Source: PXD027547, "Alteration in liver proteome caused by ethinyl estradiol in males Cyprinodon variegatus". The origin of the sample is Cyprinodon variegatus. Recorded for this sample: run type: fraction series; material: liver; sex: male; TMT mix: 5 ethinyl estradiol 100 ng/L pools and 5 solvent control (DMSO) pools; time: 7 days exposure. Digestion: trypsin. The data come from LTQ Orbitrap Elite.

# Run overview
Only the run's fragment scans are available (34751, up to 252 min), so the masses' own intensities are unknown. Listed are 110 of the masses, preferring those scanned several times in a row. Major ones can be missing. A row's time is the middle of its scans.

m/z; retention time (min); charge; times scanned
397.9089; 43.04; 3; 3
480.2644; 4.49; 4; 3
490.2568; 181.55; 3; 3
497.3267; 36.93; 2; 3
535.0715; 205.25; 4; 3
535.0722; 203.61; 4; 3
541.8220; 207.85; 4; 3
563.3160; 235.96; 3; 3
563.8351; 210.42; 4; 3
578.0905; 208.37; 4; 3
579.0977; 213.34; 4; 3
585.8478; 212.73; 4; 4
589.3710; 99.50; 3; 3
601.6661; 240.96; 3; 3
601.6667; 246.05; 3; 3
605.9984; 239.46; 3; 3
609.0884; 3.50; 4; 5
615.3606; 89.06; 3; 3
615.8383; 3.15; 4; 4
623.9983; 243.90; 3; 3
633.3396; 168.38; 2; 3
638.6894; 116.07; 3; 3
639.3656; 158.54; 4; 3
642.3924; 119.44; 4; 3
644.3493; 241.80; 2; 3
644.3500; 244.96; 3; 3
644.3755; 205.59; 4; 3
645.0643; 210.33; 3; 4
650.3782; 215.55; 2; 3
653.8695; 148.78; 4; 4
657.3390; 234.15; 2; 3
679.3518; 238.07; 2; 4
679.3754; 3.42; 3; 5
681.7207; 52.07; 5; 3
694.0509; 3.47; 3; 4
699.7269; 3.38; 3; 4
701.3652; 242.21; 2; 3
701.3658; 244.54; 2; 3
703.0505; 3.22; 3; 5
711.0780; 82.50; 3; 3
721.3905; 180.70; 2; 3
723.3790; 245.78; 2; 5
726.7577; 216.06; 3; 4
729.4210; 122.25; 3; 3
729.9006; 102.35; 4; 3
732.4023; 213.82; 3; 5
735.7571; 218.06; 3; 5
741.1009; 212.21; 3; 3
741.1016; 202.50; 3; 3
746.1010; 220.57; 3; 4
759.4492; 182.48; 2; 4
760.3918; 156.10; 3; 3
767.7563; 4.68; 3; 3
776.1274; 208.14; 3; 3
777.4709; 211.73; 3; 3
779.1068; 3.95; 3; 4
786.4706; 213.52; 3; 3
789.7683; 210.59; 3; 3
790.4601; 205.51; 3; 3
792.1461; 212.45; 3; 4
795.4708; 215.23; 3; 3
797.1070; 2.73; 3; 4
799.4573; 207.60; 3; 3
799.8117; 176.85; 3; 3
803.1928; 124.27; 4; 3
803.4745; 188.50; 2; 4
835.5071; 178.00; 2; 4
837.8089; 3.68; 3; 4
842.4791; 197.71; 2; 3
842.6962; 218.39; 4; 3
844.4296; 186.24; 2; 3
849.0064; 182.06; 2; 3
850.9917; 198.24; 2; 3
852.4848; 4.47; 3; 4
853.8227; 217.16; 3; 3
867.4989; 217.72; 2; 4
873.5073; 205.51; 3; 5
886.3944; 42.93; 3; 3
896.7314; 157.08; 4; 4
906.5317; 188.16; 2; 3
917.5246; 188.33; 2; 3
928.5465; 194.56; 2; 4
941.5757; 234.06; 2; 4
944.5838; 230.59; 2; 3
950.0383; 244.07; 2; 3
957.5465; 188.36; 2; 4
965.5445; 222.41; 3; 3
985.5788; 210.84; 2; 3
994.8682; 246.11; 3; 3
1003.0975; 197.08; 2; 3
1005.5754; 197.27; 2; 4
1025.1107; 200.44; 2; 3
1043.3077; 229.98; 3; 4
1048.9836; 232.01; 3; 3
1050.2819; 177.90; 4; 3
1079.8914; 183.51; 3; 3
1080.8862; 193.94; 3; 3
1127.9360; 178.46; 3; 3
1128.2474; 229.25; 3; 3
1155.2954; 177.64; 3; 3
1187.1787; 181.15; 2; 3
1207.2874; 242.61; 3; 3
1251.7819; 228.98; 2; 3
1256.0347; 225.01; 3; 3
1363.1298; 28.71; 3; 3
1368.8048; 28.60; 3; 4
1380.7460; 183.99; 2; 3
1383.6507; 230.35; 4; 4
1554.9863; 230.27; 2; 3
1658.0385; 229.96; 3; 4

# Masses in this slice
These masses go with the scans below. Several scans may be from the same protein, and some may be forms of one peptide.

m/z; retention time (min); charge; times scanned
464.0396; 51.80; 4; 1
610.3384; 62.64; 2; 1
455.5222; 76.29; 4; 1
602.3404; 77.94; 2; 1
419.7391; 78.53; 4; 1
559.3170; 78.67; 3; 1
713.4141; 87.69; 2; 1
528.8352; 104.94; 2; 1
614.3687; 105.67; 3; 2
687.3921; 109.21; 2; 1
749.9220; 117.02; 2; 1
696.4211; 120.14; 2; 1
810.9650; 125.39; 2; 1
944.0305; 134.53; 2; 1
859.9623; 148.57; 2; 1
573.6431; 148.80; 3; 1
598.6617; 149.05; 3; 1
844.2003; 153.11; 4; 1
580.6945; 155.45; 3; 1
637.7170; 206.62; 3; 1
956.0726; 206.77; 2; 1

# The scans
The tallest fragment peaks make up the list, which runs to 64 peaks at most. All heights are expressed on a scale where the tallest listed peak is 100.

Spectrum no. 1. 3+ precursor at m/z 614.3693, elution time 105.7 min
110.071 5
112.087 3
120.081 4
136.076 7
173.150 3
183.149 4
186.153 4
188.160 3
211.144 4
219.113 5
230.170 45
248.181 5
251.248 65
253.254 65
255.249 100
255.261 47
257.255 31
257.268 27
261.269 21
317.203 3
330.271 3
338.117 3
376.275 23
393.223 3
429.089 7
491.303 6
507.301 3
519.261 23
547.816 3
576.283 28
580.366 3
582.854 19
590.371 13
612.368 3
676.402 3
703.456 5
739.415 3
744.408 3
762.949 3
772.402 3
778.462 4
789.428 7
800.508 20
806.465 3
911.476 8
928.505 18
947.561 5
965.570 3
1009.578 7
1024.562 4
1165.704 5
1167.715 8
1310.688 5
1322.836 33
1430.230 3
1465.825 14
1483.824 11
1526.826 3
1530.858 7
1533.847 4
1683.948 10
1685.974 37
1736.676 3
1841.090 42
Identified fragments: [(376.275, "y1"), (491.303, "y2"), (590.371, "y3"), (703.456, "y4"), (800.508, "y5"), (1322.836, "y10"), (762.949, "y12 2+"), (317.203, "b1"), (519.261, "b3"), (576.283, "b4"), (772.402, "b6"), (928.505, "b7"), (1465.825, "b12"), (911.476, "b7-NH3"), (1024.562, "b8-NH3"), (744.408, "a6"), (1841.090, "parent"), (112.087, "immonium R-NH3"), (230.170, "cleaved tag")]
Top hit: [TMT6plex]-SSDGPVRLPIVDK[TMT6plex] (almost certain, 99%)
Source protein: G1 to S phase transition 1 (GSPT1, A0A3Q2C9P2)

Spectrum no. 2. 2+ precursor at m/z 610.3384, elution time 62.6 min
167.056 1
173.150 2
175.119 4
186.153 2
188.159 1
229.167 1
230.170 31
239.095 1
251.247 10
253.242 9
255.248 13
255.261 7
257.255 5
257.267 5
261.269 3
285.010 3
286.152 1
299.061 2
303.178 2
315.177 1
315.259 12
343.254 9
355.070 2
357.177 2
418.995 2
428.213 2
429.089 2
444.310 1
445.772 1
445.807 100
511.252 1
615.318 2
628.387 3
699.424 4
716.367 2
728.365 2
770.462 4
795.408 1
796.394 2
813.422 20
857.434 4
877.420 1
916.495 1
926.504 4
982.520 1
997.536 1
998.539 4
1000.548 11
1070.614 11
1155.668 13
Identified fragments: [(175.119, "y1"), (303.178, "y2"), (877.420, "y8"), (343.254, "b1"), (628.387, "b4"), (699.424, "b5"), (770.462, "b6"), (286.152, "y2-NH3"), (615.318, "y6-CH4SO"), (716.367, "y7-CH4SO"), (813.422, "y8-CH4SO"), (315.259, "a1"), (230.170, "cleaved tag")]
Top hit: [TMT6plex]-LPTSAAM[Oxidation]QR (highly likely, 90%)
Source protein: Flavin-containing monooxygenase (A0A3Q2DRW9)

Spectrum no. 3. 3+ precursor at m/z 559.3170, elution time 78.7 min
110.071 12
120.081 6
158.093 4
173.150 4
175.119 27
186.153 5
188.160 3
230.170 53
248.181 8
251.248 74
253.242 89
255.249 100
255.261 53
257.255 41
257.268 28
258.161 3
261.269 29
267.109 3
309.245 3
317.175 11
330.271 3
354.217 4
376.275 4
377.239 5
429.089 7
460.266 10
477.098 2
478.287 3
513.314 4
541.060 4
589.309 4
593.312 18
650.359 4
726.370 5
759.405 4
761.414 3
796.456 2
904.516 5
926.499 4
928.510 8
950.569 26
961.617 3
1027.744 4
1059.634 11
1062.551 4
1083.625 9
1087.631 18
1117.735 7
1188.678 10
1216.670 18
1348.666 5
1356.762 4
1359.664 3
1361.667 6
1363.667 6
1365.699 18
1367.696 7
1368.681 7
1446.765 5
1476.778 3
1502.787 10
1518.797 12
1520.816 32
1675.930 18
Identified fragments: [(175.119, "y1"), (460.266, "y3"), (589.309, "y4"), (726.370, "y5"), (1083.625, "y6"), (650.359, "y8 2+"), (377.239, "b1"), (478.287, "b2"), (593.312, "b3"), (950.569, "b4"), (1087.631, "b5"), (1216.670, "b6"), (158.093, "y1-NH3"), (1059.634, "a5"), (1188.678, "a6"), (1675.930, "parent"), (110.071, "immonium H"), (120.081, "immonium F"), (230.170, "cleaved tag")]
Top hit: [TMT6plex]-FTDK[TMT6plex]HEWVR (almost certain, 99%)
Source protein: Glycine cleavage system H protein (A0A3Q2DQR3)

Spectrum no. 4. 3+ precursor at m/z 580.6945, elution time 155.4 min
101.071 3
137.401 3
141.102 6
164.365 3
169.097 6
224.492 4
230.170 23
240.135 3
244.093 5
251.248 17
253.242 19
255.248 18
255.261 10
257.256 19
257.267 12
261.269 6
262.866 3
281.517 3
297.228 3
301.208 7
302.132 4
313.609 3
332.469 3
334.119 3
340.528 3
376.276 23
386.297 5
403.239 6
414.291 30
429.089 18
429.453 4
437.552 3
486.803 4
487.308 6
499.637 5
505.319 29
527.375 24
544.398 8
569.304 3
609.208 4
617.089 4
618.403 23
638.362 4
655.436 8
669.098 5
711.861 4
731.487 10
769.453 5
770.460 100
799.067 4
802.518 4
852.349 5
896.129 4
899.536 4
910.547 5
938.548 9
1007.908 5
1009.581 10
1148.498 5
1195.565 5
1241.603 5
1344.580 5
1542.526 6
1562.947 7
Identified fragments: [(376.276, "y1"), (505.319, "y2"), (618.403, "y3"), (731.487, "y4"), (802.518, "y5"), (301.208, "b1"), (414.291, "b2"), (527.375, "b3"), (655.436, "b4"), (770.460, "b5"), (938.548, "b7"), (1009.581, "b8"), (487.308, "y2-H2O"), (386.297, "a2"), (141.102, "internal PA-CO"), (169.097, "internal PA"), (240.135, "internal PAA"), (244.093, "internal QD"), (101.071, "immonium Q"), (230.170, "cleaved tag")]
Top hit: [TMT6plex]-AILQDPAALLEK[TMT6plex] (almost certain, 99%)
Source protein: Flavin-containing monooxygenase (A0A3Q2DRW9)

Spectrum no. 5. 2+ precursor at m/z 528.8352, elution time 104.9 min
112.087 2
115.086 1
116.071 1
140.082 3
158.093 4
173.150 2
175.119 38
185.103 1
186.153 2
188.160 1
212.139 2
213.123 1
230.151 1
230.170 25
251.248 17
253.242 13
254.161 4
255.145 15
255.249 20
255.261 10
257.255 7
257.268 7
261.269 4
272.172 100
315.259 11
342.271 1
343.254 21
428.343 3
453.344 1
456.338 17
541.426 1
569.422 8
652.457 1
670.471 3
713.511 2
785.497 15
Identified fragments: [(175.119, "y1"), (272.172, "y2"), (343.254, "b1"), (456.338, "b2"), (569.422, "b3"), (670.471, "b4"), (785.497, "b5"), (158.093, "y1-NH3"), (254.161, "y2-H2O"), (255.145, "y2-NH3"), (652.457, "b4-H2O"), (315.259, "a1"), (428.343, "a2"), (541.426, "a3"), (112.087, "immonium R-NH3"), (230.170, "cleaved tag")]
Top hit: [TMT6plex]-LLLTDPR (almost certain, 98%)
Source protein: Flavin-containing monooxygenase (A0A3Q2DRW9)

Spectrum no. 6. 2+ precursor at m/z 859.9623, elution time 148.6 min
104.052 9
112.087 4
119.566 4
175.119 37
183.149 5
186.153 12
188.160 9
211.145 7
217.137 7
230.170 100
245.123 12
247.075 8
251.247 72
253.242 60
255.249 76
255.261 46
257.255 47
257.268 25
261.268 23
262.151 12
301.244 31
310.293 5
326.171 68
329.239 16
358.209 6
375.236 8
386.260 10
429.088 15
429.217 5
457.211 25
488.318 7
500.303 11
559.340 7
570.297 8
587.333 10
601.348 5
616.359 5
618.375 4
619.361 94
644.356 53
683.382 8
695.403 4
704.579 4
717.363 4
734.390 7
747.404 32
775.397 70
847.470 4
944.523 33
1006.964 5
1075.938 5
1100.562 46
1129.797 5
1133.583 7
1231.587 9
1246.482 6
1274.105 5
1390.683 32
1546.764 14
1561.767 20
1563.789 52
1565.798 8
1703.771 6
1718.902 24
Identified fragments: [(175.119, "y1"), (262.151, "y2"), (375.236, "y3"), (488.318, "y4"), (619.361, "y5"), (734.390, "y6"), (847.470, "y7"), (944.523, "y8"), (1390.683, "y13"), (329.239, "b1"), (386.260, "b2"), (500.303, "b3"), (587.333, "b4"), (644.356, "b5"), (775.397, "b6"), (1100.562, "b9"), (245.123, "y2-NH3"), (358.209, "y3-NH3"), (601.348, "y5-H2O"), (717.363, "y6-NH3"), (301.244, "a1"), (559.340, "a4"), (616.359, "a5"), (747.404, "a6"), (1718.902, "parent"), (326.171, "internal PLD"), (457.211, "internal MPLD"), (570.297, "internal PLDML"), (683.382, "internal PLDMLI"), (104.052, "immonium M"), (112.087, "immonium R-NH3"), (230.170, "cleaved tag")]
Top hit: [TMT6plex]-VGNSGMPLDMLISR (almost certain, 99%)
Source protein: Flavin-containing monooxygenase (A0A3Q2DRW9)

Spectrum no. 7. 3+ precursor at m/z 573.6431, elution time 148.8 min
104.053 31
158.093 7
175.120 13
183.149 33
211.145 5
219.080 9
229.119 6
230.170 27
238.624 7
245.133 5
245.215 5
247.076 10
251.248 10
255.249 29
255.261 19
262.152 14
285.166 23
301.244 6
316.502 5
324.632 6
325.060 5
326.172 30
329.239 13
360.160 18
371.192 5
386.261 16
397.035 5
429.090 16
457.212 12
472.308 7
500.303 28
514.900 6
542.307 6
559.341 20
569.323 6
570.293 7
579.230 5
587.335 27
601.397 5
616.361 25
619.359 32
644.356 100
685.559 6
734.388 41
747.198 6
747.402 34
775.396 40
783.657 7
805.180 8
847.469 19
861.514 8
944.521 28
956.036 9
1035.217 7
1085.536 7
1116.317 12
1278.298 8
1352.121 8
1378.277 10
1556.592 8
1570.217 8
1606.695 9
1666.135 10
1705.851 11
The same neutral mass as scan 6, at another charge and at about the same time. Recurring here: scan 6's b5, b6, y1, y2, y5, y6, y7 and y8.
Identified fragments: [(175.120, "y1"), (262.152, "y2"), (619.359, "y5"), (734.388, "y6"), (847.469, "y7"), (944.521, "y8"), (329.239, "b1"), (386.261, "b2"), (500.303, "b3"), (587.335, "b4"), (644.356, "b5"), (775.396, "b6"), (158.093, "y1-NH3"), (569.323, "b4-H2O"), (301.244, "a1"), (472.308, "a3"), (559.341, "a4"), (616.361, "a5"), (747.402, "a6"), (183.149, "internal PL-CO"), (211.145, "internal PL"), (219.080, "internal DM-CO"), (229.119, "internal LD"), (245.133, "internal ML"), (247.076, "internal DM"), (326.172, "internal PLD"), (360.160, "internal LDM"), (457.212, "internal MPLD"), (570.293, "internal PLDML"), (104.053, "immonium M"), (230.170, "cleaved tag")]
Top hit: [TMT6plex]-VGNSGMPLDMLISR (almost certain, 99%)
Source protein: Flavin-containing monooxygenase (A0A3Q2DRW9)

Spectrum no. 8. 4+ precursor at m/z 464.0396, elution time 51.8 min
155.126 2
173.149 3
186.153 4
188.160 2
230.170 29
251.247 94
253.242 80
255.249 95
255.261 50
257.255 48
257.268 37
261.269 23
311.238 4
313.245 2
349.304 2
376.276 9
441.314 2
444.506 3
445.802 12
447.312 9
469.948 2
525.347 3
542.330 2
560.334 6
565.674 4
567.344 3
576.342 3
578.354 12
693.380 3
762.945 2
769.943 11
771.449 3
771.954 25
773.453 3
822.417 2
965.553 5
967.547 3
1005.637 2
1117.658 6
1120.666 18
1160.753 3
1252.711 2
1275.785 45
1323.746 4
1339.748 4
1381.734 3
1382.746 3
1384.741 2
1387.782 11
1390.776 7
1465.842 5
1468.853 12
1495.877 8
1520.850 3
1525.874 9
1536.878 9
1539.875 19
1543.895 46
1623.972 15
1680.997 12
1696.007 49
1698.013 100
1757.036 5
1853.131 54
Identified fragments: [(376.276, "y1"), (447.312, "y2"), (578.354, "y3"), (693.380, "y4"), (822.417, "y5"), (1160.753, "b4"), (1275.785, "b5"), (1853.131, "parent"), (230.170, "cleaved tag")]
Top hit: [TMT6plex]-SK[TMT6plex]K[TMT6plex]EDMAK[TMT6plex] (highly likely, 90%)
Source protein: Flavin-containing monooxygenase (A0A3Q2DRW9)

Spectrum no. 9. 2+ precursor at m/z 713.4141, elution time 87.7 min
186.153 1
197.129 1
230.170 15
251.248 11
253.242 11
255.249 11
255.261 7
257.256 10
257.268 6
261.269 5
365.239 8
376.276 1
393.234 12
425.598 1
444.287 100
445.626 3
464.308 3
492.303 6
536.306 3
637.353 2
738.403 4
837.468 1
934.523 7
Identified fragments: [(376.276, "y1"), (536.306, "y2"), (637.353, "y3"), (738.403, "y4"), (837.468, "y5"), (934.523, "y6"), (393.234, "b1"), (492.303, "b2"), (365.239, "a1"), (464.308, "a2"), (230.170, "cleaved tag")]
Top hit: [TMT6plex]-YVPVTTC[Carbamidomethyl]K[TMT6plex] (almost certain, 99%)
Source protein: Large ribosomal subunit protein eL31 (A0A3Q2E6W8)

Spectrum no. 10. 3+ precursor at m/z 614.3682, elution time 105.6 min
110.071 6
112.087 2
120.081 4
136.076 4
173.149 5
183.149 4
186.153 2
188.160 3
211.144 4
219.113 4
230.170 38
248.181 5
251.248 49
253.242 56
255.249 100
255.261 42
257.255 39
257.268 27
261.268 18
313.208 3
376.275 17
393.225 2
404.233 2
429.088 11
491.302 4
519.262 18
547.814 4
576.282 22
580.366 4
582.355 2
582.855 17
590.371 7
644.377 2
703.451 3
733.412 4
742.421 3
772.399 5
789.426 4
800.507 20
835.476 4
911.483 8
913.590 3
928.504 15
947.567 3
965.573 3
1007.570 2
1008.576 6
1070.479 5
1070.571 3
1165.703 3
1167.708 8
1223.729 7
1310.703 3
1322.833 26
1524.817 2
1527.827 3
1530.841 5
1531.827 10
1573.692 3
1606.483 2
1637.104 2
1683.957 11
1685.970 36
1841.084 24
Same precursor as scan 1 and at about the same time. Recurring here: that scan's b6, b7, y1, y2, y3, y4, y5 and y10.
Identified fragments: [(376.275, "y1"), (491.302, "y2"), (590.371, "y3"), (703.451, "y4"), (800.507, "y5"), (913.590, "y6"), (1322.833, "y10"), (404.233, "b2"), (519.262, "b3"), (576.282, "b4"), (772.399, "b6"), (928.504, "b7"), (733.412, "b12 2+"), (911.483, "b7-NH3"), (1841.084, "parent"), (112.087, "immonium R-NH3"), (230.170, "cleaved tag")]
Top hit: [TMT6plex]-SSDGPVRLPIVDK[TMT6plex] (almost certain, 99%)
Source protein: G1 to S phase transition 1 (GSPT1, A0A3Q2C9P2)

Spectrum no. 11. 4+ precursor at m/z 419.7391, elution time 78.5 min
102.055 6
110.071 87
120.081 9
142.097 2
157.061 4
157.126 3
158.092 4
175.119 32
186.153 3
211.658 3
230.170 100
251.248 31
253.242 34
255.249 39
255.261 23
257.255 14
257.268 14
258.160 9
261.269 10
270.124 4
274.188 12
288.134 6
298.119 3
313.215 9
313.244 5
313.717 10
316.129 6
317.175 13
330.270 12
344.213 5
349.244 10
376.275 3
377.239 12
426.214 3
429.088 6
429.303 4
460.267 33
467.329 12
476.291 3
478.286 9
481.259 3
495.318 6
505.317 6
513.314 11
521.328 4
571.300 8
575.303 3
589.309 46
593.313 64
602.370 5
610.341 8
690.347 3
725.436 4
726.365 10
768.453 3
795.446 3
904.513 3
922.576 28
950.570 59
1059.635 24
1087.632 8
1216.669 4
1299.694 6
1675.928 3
Same neutral mass as scan 3, in a different charge state and at about the same time. Shared peaks include that scan's b3, b4, b5, b6, y1, y3, y4 and y5.
Identified fragments: [(175.119, "y1"), (274.188, "y2"), (460.267, "y3"), (589.309, "y4"), (726.365, "y5"), (1299.694, "y8"), (377.239, "b1"), (478.286, "b2"), (593.313, "b3"), (950.570, "b4"), (1087.632, "b5"), (1216.669, "b6"), (158.092, "y1-NH3"), (571.300, "y4-H2O"), (575.303, "b3-H2O"), (349.244, "a1"), (922.576, "a4"), (1059.635, "a5"), (1675.928, "parent"), (288.134, "internal EW-CO"), (298.119, "internal EW-H2O"), (316.129, "internal EW"), (102.055, "immonium E"), (110.071, "immonium H"), (120.081, "immonium F"), (230.170, "cleaved tag")]
Top hit: [TMT6plex]-FTDK[TMT6plex]HEWVR (almost certain, 99%)
Source protein: Glycine cleavage system H protein (A0A3Q2DQR3)

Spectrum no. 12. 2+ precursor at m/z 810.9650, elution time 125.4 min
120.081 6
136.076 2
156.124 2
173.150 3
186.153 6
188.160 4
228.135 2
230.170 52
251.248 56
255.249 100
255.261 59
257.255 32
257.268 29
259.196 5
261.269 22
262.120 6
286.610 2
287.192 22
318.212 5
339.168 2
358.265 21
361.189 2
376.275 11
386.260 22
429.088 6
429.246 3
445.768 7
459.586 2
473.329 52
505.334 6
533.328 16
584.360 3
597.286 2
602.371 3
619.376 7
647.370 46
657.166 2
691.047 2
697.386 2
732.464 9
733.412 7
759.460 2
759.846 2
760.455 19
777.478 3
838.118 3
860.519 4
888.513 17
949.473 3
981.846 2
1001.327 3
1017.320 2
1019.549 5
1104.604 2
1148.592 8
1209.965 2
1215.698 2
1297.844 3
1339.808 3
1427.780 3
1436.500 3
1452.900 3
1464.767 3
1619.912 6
Identified fragments: [(376.275, "y1"), (473.329, "y2"), (602.371, "y3"), (733.412, "y4"), (287.192, "b1"), (386.260, "b2"), (533.328, "b3"), (647.370, "b4"), (760.455, "b5"), (888.513, "b6"), (1019.549, "b7"), (1148.592, "b8"), (584.360, "y3-H2O"), (259.196, "a1"), (358.265, "a2"), (505.334, "a3"), (619.376, "a4"), (732.464, "a5"), (860.519, "a6"), (361.189, "internal VFN"), (120.081, "immonium F"), (230.170, "cleaved tag")]
Top hit: [TMT6plex]-GVFNIQMEPK[TMT6plex] (almost certain, 99%)
Source protein: Eukaryotic translation initiation factor 2 subunit 1 (A0A3Q2DRD9)

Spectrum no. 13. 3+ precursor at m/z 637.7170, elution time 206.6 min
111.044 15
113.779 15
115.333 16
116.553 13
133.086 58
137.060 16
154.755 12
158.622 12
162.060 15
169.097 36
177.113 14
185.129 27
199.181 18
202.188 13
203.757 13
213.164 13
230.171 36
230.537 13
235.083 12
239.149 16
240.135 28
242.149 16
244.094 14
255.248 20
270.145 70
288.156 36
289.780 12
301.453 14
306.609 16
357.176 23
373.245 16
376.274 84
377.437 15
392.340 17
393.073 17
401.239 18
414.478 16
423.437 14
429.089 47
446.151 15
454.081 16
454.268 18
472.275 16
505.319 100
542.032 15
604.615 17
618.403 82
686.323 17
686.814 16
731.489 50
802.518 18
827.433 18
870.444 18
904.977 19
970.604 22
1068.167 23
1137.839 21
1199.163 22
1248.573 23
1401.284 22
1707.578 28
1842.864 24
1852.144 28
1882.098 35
Relative to scan 4, this peptide measures about 171.07 Da heavier. The peaks in common include that scan's y1, y2, y3, y4 and y5. Moved by the same mass: scan 4's b1 to 472.275 (b5 here).
Identified fragments: [(376.274, "y1"), (505.319, "y2"), (618.403, "y3"), (731.489, "y4"), (802.518, "y5"), (970.604, "y7"), (288.156, "b3"), (401.239, "b4"), (472.275, "b5"), (270.145, "b3-H2O"), (454.268, "b5-H2O"), (373.245, "a4"), (240.135, "internal PAA"), (357.176, "internal LQD"), (230.171, "cleaved tag")]
Top hit: SSLLAILQDPAALLEK[TMT6plex] (almost certain, 99%)
Source protein: Flavin-containing monooxygenase (A0A3Q2DRW9)

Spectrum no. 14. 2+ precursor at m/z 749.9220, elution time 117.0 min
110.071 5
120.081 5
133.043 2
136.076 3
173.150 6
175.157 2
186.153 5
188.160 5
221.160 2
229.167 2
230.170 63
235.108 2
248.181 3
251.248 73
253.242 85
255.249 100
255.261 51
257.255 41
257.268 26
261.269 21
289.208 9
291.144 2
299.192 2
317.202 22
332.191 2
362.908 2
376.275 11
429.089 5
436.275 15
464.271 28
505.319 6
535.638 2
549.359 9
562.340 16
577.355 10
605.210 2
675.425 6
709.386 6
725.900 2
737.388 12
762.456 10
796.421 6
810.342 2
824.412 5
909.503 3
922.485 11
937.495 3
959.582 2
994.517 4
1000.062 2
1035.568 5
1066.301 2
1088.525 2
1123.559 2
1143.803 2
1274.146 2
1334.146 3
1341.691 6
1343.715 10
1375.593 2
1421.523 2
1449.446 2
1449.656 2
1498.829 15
Identified fragments: [(376.275, "y1"), (505.319, "y2"), (562.340, "y3"), (675.425, "y4"), (762.456, "y5"), (922.485, "y6"), (1035.568, "y7"), (317.202, "b1"), (464.271, "b2"), (577.355, "b3"), (737.388, "b4"), (824.412, "b5"), (937.495, "b6"), (994.517, "b7"), (1123.559, "b8"), (289.208, "a1"), (436.275, "a2"), (549.359, "a3"), (709.386, "a4"), (796.421, "a5"), (909.503, "a6"), (1498.829, "parent"), (120.081, "immonium F"), (133.043, "immonium C(cam)"), (230.170, "cleaved tag")]
Top hit: [TMT6plex]-SFIC[Carbamidomethyl]SLGEK[TMT6plex] (almost certain, 99%)
Source protein: Flavin-containing monooxygenase (A0A3Q2DRW9)

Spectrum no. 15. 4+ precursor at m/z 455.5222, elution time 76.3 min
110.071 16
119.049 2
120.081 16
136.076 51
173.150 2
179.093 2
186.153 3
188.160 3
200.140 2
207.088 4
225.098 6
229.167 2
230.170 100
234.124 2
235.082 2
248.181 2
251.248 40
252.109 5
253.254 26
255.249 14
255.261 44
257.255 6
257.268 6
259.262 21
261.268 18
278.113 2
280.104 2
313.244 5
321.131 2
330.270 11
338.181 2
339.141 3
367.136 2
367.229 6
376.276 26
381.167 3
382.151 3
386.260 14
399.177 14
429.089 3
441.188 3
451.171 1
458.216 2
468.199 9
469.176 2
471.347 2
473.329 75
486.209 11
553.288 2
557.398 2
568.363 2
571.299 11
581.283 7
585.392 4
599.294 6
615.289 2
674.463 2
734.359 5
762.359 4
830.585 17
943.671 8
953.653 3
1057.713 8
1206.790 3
Identified fragments: [(376.276, "y1"), (473.329, "y2"), (830.585, "y3"), (943.671, "y4"), (1057.713, "y5"), (399.177, "b3"), (486.209, "b4"), (599.294, "b5"), (762.359, "b6"), (381.167, "b3-H2O"), (382.151, "b3-NH3"), (468.199, "b4-H2O"), (581.283, "b5-H2O"), (234.124, "a2"), (458.216, "a4"), (571.299, "a5"), (734.359, "a6"), (207.088, "internal HS-H2O"), (225.098, "internal HS"), (252.109, "internal NH"), (278.113, "internal YN"), (321.131, "internal NHS-H2O"), (338.181, "internal HSL"), (339.141, "internal NHS"), (471.347, "internal LK[TMT6plex]"), (585.392, "internal NLK[TMT6plex]"), (110.071, "immonium H"), (120.081, "immonium F"), (136.076, "immonium Y"), (230.170, "cleaved tag")]
Top hit: FNHSLYNLK[TMT6plex]PK[TMT6plex] (almost certain, 99%)
Source protein: Flavin-containing monooxygenase (A0A3Q2DRW9)

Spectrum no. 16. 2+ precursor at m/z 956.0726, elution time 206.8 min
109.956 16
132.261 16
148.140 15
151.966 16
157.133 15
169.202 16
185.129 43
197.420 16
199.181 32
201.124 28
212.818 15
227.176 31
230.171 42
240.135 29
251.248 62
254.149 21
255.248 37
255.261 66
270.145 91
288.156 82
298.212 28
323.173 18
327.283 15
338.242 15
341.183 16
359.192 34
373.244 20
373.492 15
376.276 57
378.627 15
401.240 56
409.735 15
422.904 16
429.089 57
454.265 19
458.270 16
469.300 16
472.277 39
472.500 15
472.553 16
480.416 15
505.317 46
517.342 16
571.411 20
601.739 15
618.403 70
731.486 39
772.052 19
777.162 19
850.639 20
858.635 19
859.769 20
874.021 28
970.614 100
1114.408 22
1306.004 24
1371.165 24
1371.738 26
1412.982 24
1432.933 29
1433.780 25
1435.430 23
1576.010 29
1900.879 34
Same neutral mass as scan 13, at another charge and at about the same time. The peaks in common include scan 13's b3, b4, b5, y1, y2, y3, y4 and y7.
Identified fragments: [(376.276, "y1"), (505.317, "y2"), (618.403, "y3"), (731.486, "y4"), (970.614, "y7"), (288.156, "b3"), (401.240, "b4"), (472.277, "b5"), (270.145, "b3-H2O"), (454.265, "b5-H2O"), (373.244, "a4"), (240.135, "internal PAA"), (298.212, "internal LLA"), (230.171, "cleaved tag")]
Top hit: SSLLAILQDPAALLEK[TMT6plex] (almost certain, 99%)
Source protein: Flavin-containing monooxygenase (A0A3Q2DRW9)

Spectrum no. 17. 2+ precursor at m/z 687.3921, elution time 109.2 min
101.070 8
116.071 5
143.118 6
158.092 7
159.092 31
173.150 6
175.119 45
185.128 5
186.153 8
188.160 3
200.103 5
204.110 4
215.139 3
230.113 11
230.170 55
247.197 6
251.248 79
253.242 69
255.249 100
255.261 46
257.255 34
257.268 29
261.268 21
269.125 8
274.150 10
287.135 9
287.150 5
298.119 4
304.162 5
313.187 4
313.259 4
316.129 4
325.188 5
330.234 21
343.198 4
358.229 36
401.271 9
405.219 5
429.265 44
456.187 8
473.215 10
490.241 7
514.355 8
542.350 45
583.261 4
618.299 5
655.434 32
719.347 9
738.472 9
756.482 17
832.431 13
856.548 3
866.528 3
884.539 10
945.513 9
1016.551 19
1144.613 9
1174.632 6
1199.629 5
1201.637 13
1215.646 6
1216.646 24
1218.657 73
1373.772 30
Identified fragments: [(175.119, "y1"), (304.162, "y2"), (490.241, "y3"), (618.299, "y4"), (719.347, "y5"), (832.431, "y6"), (945.513, "y7"), (1016.551, "y8"), (358.229, "b1"), (429.265, "b2"), (542.350, "b3"), (655.434, "b4"), (756.482, "b5"), (884.539, "b6"), (158.092, "y1-NH3"), (287.135, "y2-NH3"), (473.215, "y3-NH3"), (738.472, "b5-H2O"), (866.528, "b6-H2O"), (330.234, "a1"), (401.271, "a2"), (514.355, "a3"), (856.548, "a6"), (1373.772, "parent"), (325.188, "internal LTQ-H2O"), (343.198, "internal LTQ"), (101.070, "immonium Q"), (159.092, "immonium W"), (230.170, "cleaved tag")]
Top hit: [TMT6plex]-QAILTQWER (almost certain, 99%)
Source protein: Flavin-containing monooxygenase (A0A3Q2DRW9)

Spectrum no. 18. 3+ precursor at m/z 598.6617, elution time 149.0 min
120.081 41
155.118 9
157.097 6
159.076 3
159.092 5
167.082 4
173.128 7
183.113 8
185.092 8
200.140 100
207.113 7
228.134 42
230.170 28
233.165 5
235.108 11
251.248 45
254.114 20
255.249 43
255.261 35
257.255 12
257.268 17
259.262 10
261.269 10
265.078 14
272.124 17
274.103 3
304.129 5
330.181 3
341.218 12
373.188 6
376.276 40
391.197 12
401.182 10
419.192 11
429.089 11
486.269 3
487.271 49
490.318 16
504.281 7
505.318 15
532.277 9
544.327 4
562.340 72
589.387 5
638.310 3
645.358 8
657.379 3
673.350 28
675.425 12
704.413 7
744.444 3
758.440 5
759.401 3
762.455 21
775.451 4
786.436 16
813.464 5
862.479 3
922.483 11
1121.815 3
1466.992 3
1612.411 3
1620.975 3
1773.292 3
Against scan 14, this peptide measures about 295.13 Da heavier. Shared peaks include scan 14's y1, y2, y3, y4, y5 and y6. Shifted by that mass: scan 14's b2 to 759.401 (b7 here).
Identified fragments: [(376.276, "y1"), (505.318, "y2"), (562.340, "y3"), (675.425, "y4"), (762.455, "y5"), (922.483, "y6"), (228.134, "b2"), (341.218, "b3"), (759.401, "b7"), (544.327, "y3-H2O"), (744.444, "y5-H2O"), (200.140, "a2"), (254.114, "internal PSS-H2O"), (272.124, "internal PSS"), (419.192, "internal PSSF"), (532.277, "internal PSSFI"), (120.081, "immonium F"), (230.170, "cleaved tag")]
Top hit: NILPSSFIC[Carbamidomethyl]SLGEK[TMT6plex] (almost certain, 99%)
Source protein: Flavin-containing monooxygenase (A0A3Q2DRW9)

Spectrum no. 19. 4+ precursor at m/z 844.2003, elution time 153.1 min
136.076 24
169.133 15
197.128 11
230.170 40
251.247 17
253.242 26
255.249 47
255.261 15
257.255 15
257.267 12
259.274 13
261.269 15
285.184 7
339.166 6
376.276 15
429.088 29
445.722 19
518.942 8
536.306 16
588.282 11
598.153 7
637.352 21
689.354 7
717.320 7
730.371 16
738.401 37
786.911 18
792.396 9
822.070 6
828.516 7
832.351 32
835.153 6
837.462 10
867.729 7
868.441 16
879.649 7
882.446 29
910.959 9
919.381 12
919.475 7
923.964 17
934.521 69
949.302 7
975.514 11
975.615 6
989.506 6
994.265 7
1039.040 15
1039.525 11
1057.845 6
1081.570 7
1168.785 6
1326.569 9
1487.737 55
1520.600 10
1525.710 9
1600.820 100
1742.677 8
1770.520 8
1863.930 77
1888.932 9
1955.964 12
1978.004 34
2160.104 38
Against scan 9, this peptide measures about 1947.96 Da heavier. Recurring here: that scan's y1, y2, y3, y4, y5 and y6.
Identified fragments: [(376.276, "y1"), (536.306, "y2"), (637.352, "y3"), (738.401, "y4"), (837.462, "y5"), (934.521, "y6"), (588.282, "b3"), (717.320, "b4"), (832.351, "b5"), (919.381, "b6"), (1487.737, "b9"), (1600.820, "b10"), (882.446, "b11 2+"), (1978.004, "b13"), (989.506, "b13 2+"), (1039.040, "b14 2+"), (792.396, "b10-NH3 2+"), (923.964, "b12-H2O 2+"), (2160.104, "b15-H2O"), (169.133, "internal VP-CO"), (197.128, "internal VP"), (136.076, "immonium Y"), (230.170, "cleaved tag")]
Top hit: [TMT6plex]-NEDEDSPNK[TMT6plex]LYTLVTYVPVTTC[Carbamidomethyl]K[TMT6plex] (almost certain, 99%)
Source protein: Large ribosomal subunit protein eL31 (A0A3Q2E6W8)

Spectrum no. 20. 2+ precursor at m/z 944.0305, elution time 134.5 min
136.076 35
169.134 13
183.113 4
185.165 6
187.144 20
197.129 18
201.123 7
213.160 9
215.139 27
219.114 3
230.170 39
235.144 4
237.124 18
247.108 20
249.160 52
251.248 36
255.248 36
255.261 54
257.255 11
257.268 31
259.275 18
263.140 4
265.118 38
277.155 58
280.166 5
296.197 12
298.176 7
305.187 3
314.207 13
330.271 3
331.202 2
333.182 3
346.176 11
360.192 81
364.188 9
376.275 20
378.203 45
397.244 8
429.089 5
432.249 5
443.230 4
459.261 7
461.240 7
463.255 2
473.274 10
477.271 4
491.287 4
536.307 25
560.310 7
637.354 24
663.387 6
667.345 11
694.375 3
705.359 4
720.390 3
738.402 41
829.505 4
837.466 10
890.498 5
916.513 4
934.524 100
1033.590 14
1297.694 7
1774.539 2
Compared with scan 9, the neutral mass is about 461.23 Da heavier. Recurring here: scan 9's y1, y2, y3, y4, y5 and y6.
Identified fragments: [(376.275, "y1"), (536.307, "y2"), (637.354, "y3"), (738.402, "y4"), (837.466, "y5"), (934.524, "y6"), (1033.590, "y7"), (1297.694, "y9"), (277.155, "b2"), (378.203, "b3"), (491.287, "b4"), (720.390, "y4-H2O"), (916.513, "y6-H2O"), (360.192, "b3-H2O"), (473.274, "b4-H2O"), (249.160, "a2"), (169.134, "internal VP-CO"), (183.113, "internal VT-H2O"), (185.165, "internal LV-CO"), (187.144, "internal TL-CO"), (197.129, "internal VP"), (201.123, "internal VT"), (213.160, "internal LV"), (215.139, "internal TL"), (235.144, "internal YV-CO"), (237.124, "internal YT-CO"), (247.108, "internal YT-H2O"), (263.140, "internal YV"), (265.118, "internal YT"), (280.166, "internal PVT-H2O"), (296.197, "internal VPV"), (298.176, "internal PVT"), (314.207, "internal TLV"), (346.176, "internal VTY-H2O"), (364.188, "internal VTY"), (397.244, "internal VPVT"), (459.261, "internal YVPV"), (461.240, "internal TYVP"), (463.255, "internal VTYV"), (477.271, "internal YTLV"), (136.076, "immonium Y"), (230.170, "cleaved tag")]
Top hit: LYTLVTYVPVTTC[Carbamidomethyl]K[TMT6plex] (almost certain, 99%)
Source protein: Large ribosomal subunit protein eL31 (A0A3Q2E6W8)

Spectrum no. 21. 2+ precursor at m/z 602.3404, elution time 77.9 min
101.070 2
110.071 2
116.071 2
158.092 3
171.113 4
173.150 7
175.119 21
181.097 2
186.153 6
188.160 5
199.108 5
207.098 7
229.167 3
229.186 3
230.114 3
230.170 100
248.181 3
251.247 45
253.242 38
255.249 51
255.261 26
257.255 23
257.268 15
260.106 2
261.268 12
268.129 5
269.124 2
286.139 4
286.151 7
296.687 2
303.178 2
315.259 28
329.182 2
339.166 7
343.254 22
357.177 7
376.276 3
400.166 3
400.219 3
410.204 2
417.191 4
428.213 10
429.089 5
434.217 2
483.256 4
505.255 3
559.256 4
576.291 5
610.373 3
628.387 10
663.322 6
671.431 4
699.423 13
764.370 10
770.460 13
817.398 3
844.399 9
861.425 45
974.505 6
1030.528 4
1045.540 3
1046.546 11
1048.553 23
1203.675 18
Against scan 2, this peptide measures about 16.00 Da lighter. Shared peaks include scan 2's b1, b4, b5, b6, y1 and y2. Shifted by that mass: that scan's y8 to 861.425.
Identified fragments: [(175.119, "y1"), (303.178, "y2"), (434.217, "y3"), (505.255, "y4"), (576.291, "y5"), (663.322, "y6"), (764.370, "y7"), (861.425, "y8"), (343.254, "b1"), (628.387, "b4"), (699.423, "b5"), (770.460, "b6"), (158.092, "y1-NH3"), (286.151, "y2-NH3"), (417.191, "y3-NH3"), (844.399, "y8-NH3"), (610.373, "b4-H2O"), (315.259, "a1"), (671.431, "a5"), (1203.675, "parent"), (230.114, "internal SAA"), (268.129, "internal PTS-H2O"), (286.139, "internal PTS"), (357.177, "internal PTSA"), (428.213, "internal PTSAA"), (559.256, "internal PTSAAM"), (101.070, "immonium Q"), (230.170, "cleaved tag")]
Top hit: [TMT6plex]-LPTSAAMQR (almost certain, 99%)
Source protein: Flavin-containing monooxygenase (A0A3Q2DRW9)

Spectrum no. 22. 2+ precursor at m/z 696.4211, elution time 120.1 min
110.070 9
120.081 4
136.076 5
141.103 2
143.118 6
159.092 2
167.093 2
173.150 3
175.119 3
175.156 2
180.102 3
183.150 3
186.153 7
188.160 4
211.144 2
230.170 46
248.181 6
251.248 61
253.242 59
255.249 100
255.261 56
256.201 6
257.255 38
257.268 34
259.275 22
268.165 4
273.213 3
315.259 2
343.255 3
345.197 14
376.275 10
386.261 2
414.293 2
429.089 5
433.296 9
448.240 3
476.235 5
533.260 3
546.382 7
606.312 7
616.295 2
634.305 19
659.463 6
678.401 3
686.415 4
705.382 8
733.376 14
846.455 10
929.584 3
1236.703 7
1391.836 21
Identified fragments: [(376.275, "y1"), (433.296, "y2"), (546.382, "y3"), (659.463, "y4"), (345.197, "b1"), (476.235, "b2"), (533.260, "b3"), (634.305, "b4"), (733.376, "b5"), (846.455, "b6"), (616.295, "b4-H2O"), (448.240, "a2"), (606.312, "a4"), (705.382, "a5"), (1391.836, "parent"), (230.170, "cleaved tag")]
Top hit: [TMT6plex]-DMGTVILGK[TMT6plex] (almost certain, 99%)
Source protein: G1 to S phase transition 1 (GSPT1, A0A3Q2C9P2)

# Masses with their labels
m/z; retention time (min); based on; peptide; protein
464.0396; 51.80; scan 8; [TMT6plex]-SK[TMT6plex]K[TMT6plex]EDMAK[TMT6plex]; Flavin-containing monooxygenase (A0A3Q2DRW9)
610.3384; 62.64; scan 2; [TMT6plex]-LPTSAAM[Oxidation]QR; Flavin-containing monooxygenase (A0A3Q2DRW9)
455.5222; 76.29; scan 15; FNHSLYNLK[TMT6plex]PK[TMT6plex]; Flavin-containing monooxygenase (A0A3Q2DRW9)
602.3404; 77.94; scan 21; [TMT6plex]-LPTSAAMQR; Flavin-containing monooxygenase (A0A3Q2DRW9)
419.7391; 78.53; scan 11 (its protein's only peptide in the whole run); [TMT6plex]-FTDK[TMT6plex]HEWVR; Glycine cleavage system H protein (A0A3Q2DQR3) (rests on one peptide)
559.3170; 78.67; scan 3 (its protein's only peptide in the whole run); [TMT6plex]-FTDK[TMT6plex]HEWVR; Glycine cleavage system H protein (A0A3Q2DQR3) (rests on one peptide)
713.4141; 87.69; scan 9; [TMT6plex]-YVPVTTC[Carbamidomethyl]K[TMT6plex]; Large ribosomal subunit protein eL31 (A0A3Q2E6W8)
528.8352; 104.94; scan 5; [TMT6plex]-LLLTDPR; Flavin-containing monooxygenase (A0A3Q2DRW9)
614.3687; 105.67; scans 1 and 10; [TMT6plex]-SSDGPVRLPIVDK[TMT6plex]; GSPT1
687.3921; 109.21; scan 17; [TMT6plex]-QAILTQWER; Flavin-containing monooxygenase (A0A3Q2DRW9)
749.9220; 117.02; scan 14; [TMT6plex]-SFIC[Carbamidomethyl]SLGEK[TMT6plex]; Flavin-containing monooxygenase (A0A3Q2DRW9)
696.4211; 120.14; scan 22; [TMT6plex]-DMGTVILGK[TMT6plex]; GSPT1
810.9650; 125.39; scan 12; [TMT6plex]-GVFNIQMEPK[TMT6plex]; Eukaryotic translation initiation factor 2 subunit 1 (A0A3Q2DRD9)
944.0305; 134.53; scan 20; LYTLVTYVPVTTC[Carbamidomethyl]K[TMT6plex]; Large ribosomal subunit protein eL31 (A0A3Q2E6W8)
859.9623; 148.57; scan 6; [TMT6plex]-VGNSGMPLDMLISR; Flavin-containing monooxygenase (A0A3Q2DRW9)
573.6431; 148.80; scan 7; [TMT6plex]-VGNSGMPLDMLISR; Flavin-containing monooxygenase (A0A3Q2DRW9)
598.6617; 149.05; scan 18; NILPSSFIC[Carbamidomethyl]SLGEK[TMT6plex]; Flavin-containing monooxygenase (A0A3Q2DRW9)
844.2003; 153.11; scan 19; [TMT6plex]-NEDEDSPNK[TMT6plex]LYTLVTYVPVTTC[Carbamidomethyl]K[TMT6plex]; Large ribosomal subunit protein eL31 (A0A3Q2E6W8)
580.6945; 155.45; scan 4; [TMT6plex]-AILQDPAALLEK[TMT6plex]; Flavin-containing monooxygenase (A0A3Q2DRW9)
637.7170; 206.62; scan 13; SSLLAILQDPAALLEK[TMT6plex]; Flavin-containing monooxygenase (A0A3Q2DRW9)
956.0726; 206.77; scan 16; SSLLAILQDPAALLEK[TMT6plex]; Flavin-containing monooxygenase (A0A3Q2DRW9)

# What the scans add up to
- Scans 1, 10 and 22: 2 peptides of G1 to S phase transition 1 (GSPT1, A0A3Q2C9P2). These scans cover residues 384-396 and 399-407 of its 586 residues.
- Scans 2, 4, 5, 6, 7, 8, 13, 14, 15, 16, 17, 18 and 21: 10 peptides of Flavin-containing monooxygenase (A0A3Q2DRW9). These scans cover residues 92-105, 112-125, 131-141, 158-166, 170-177, 211-217, 245-253 and 292-307 of its 315 residues.
- Scans 9, 19 and 20: 3 peptides of Large ribosomal subunit protein eL31 (A0A3Q2E6W8). These scans cover residues 99-121 of its 131 residues.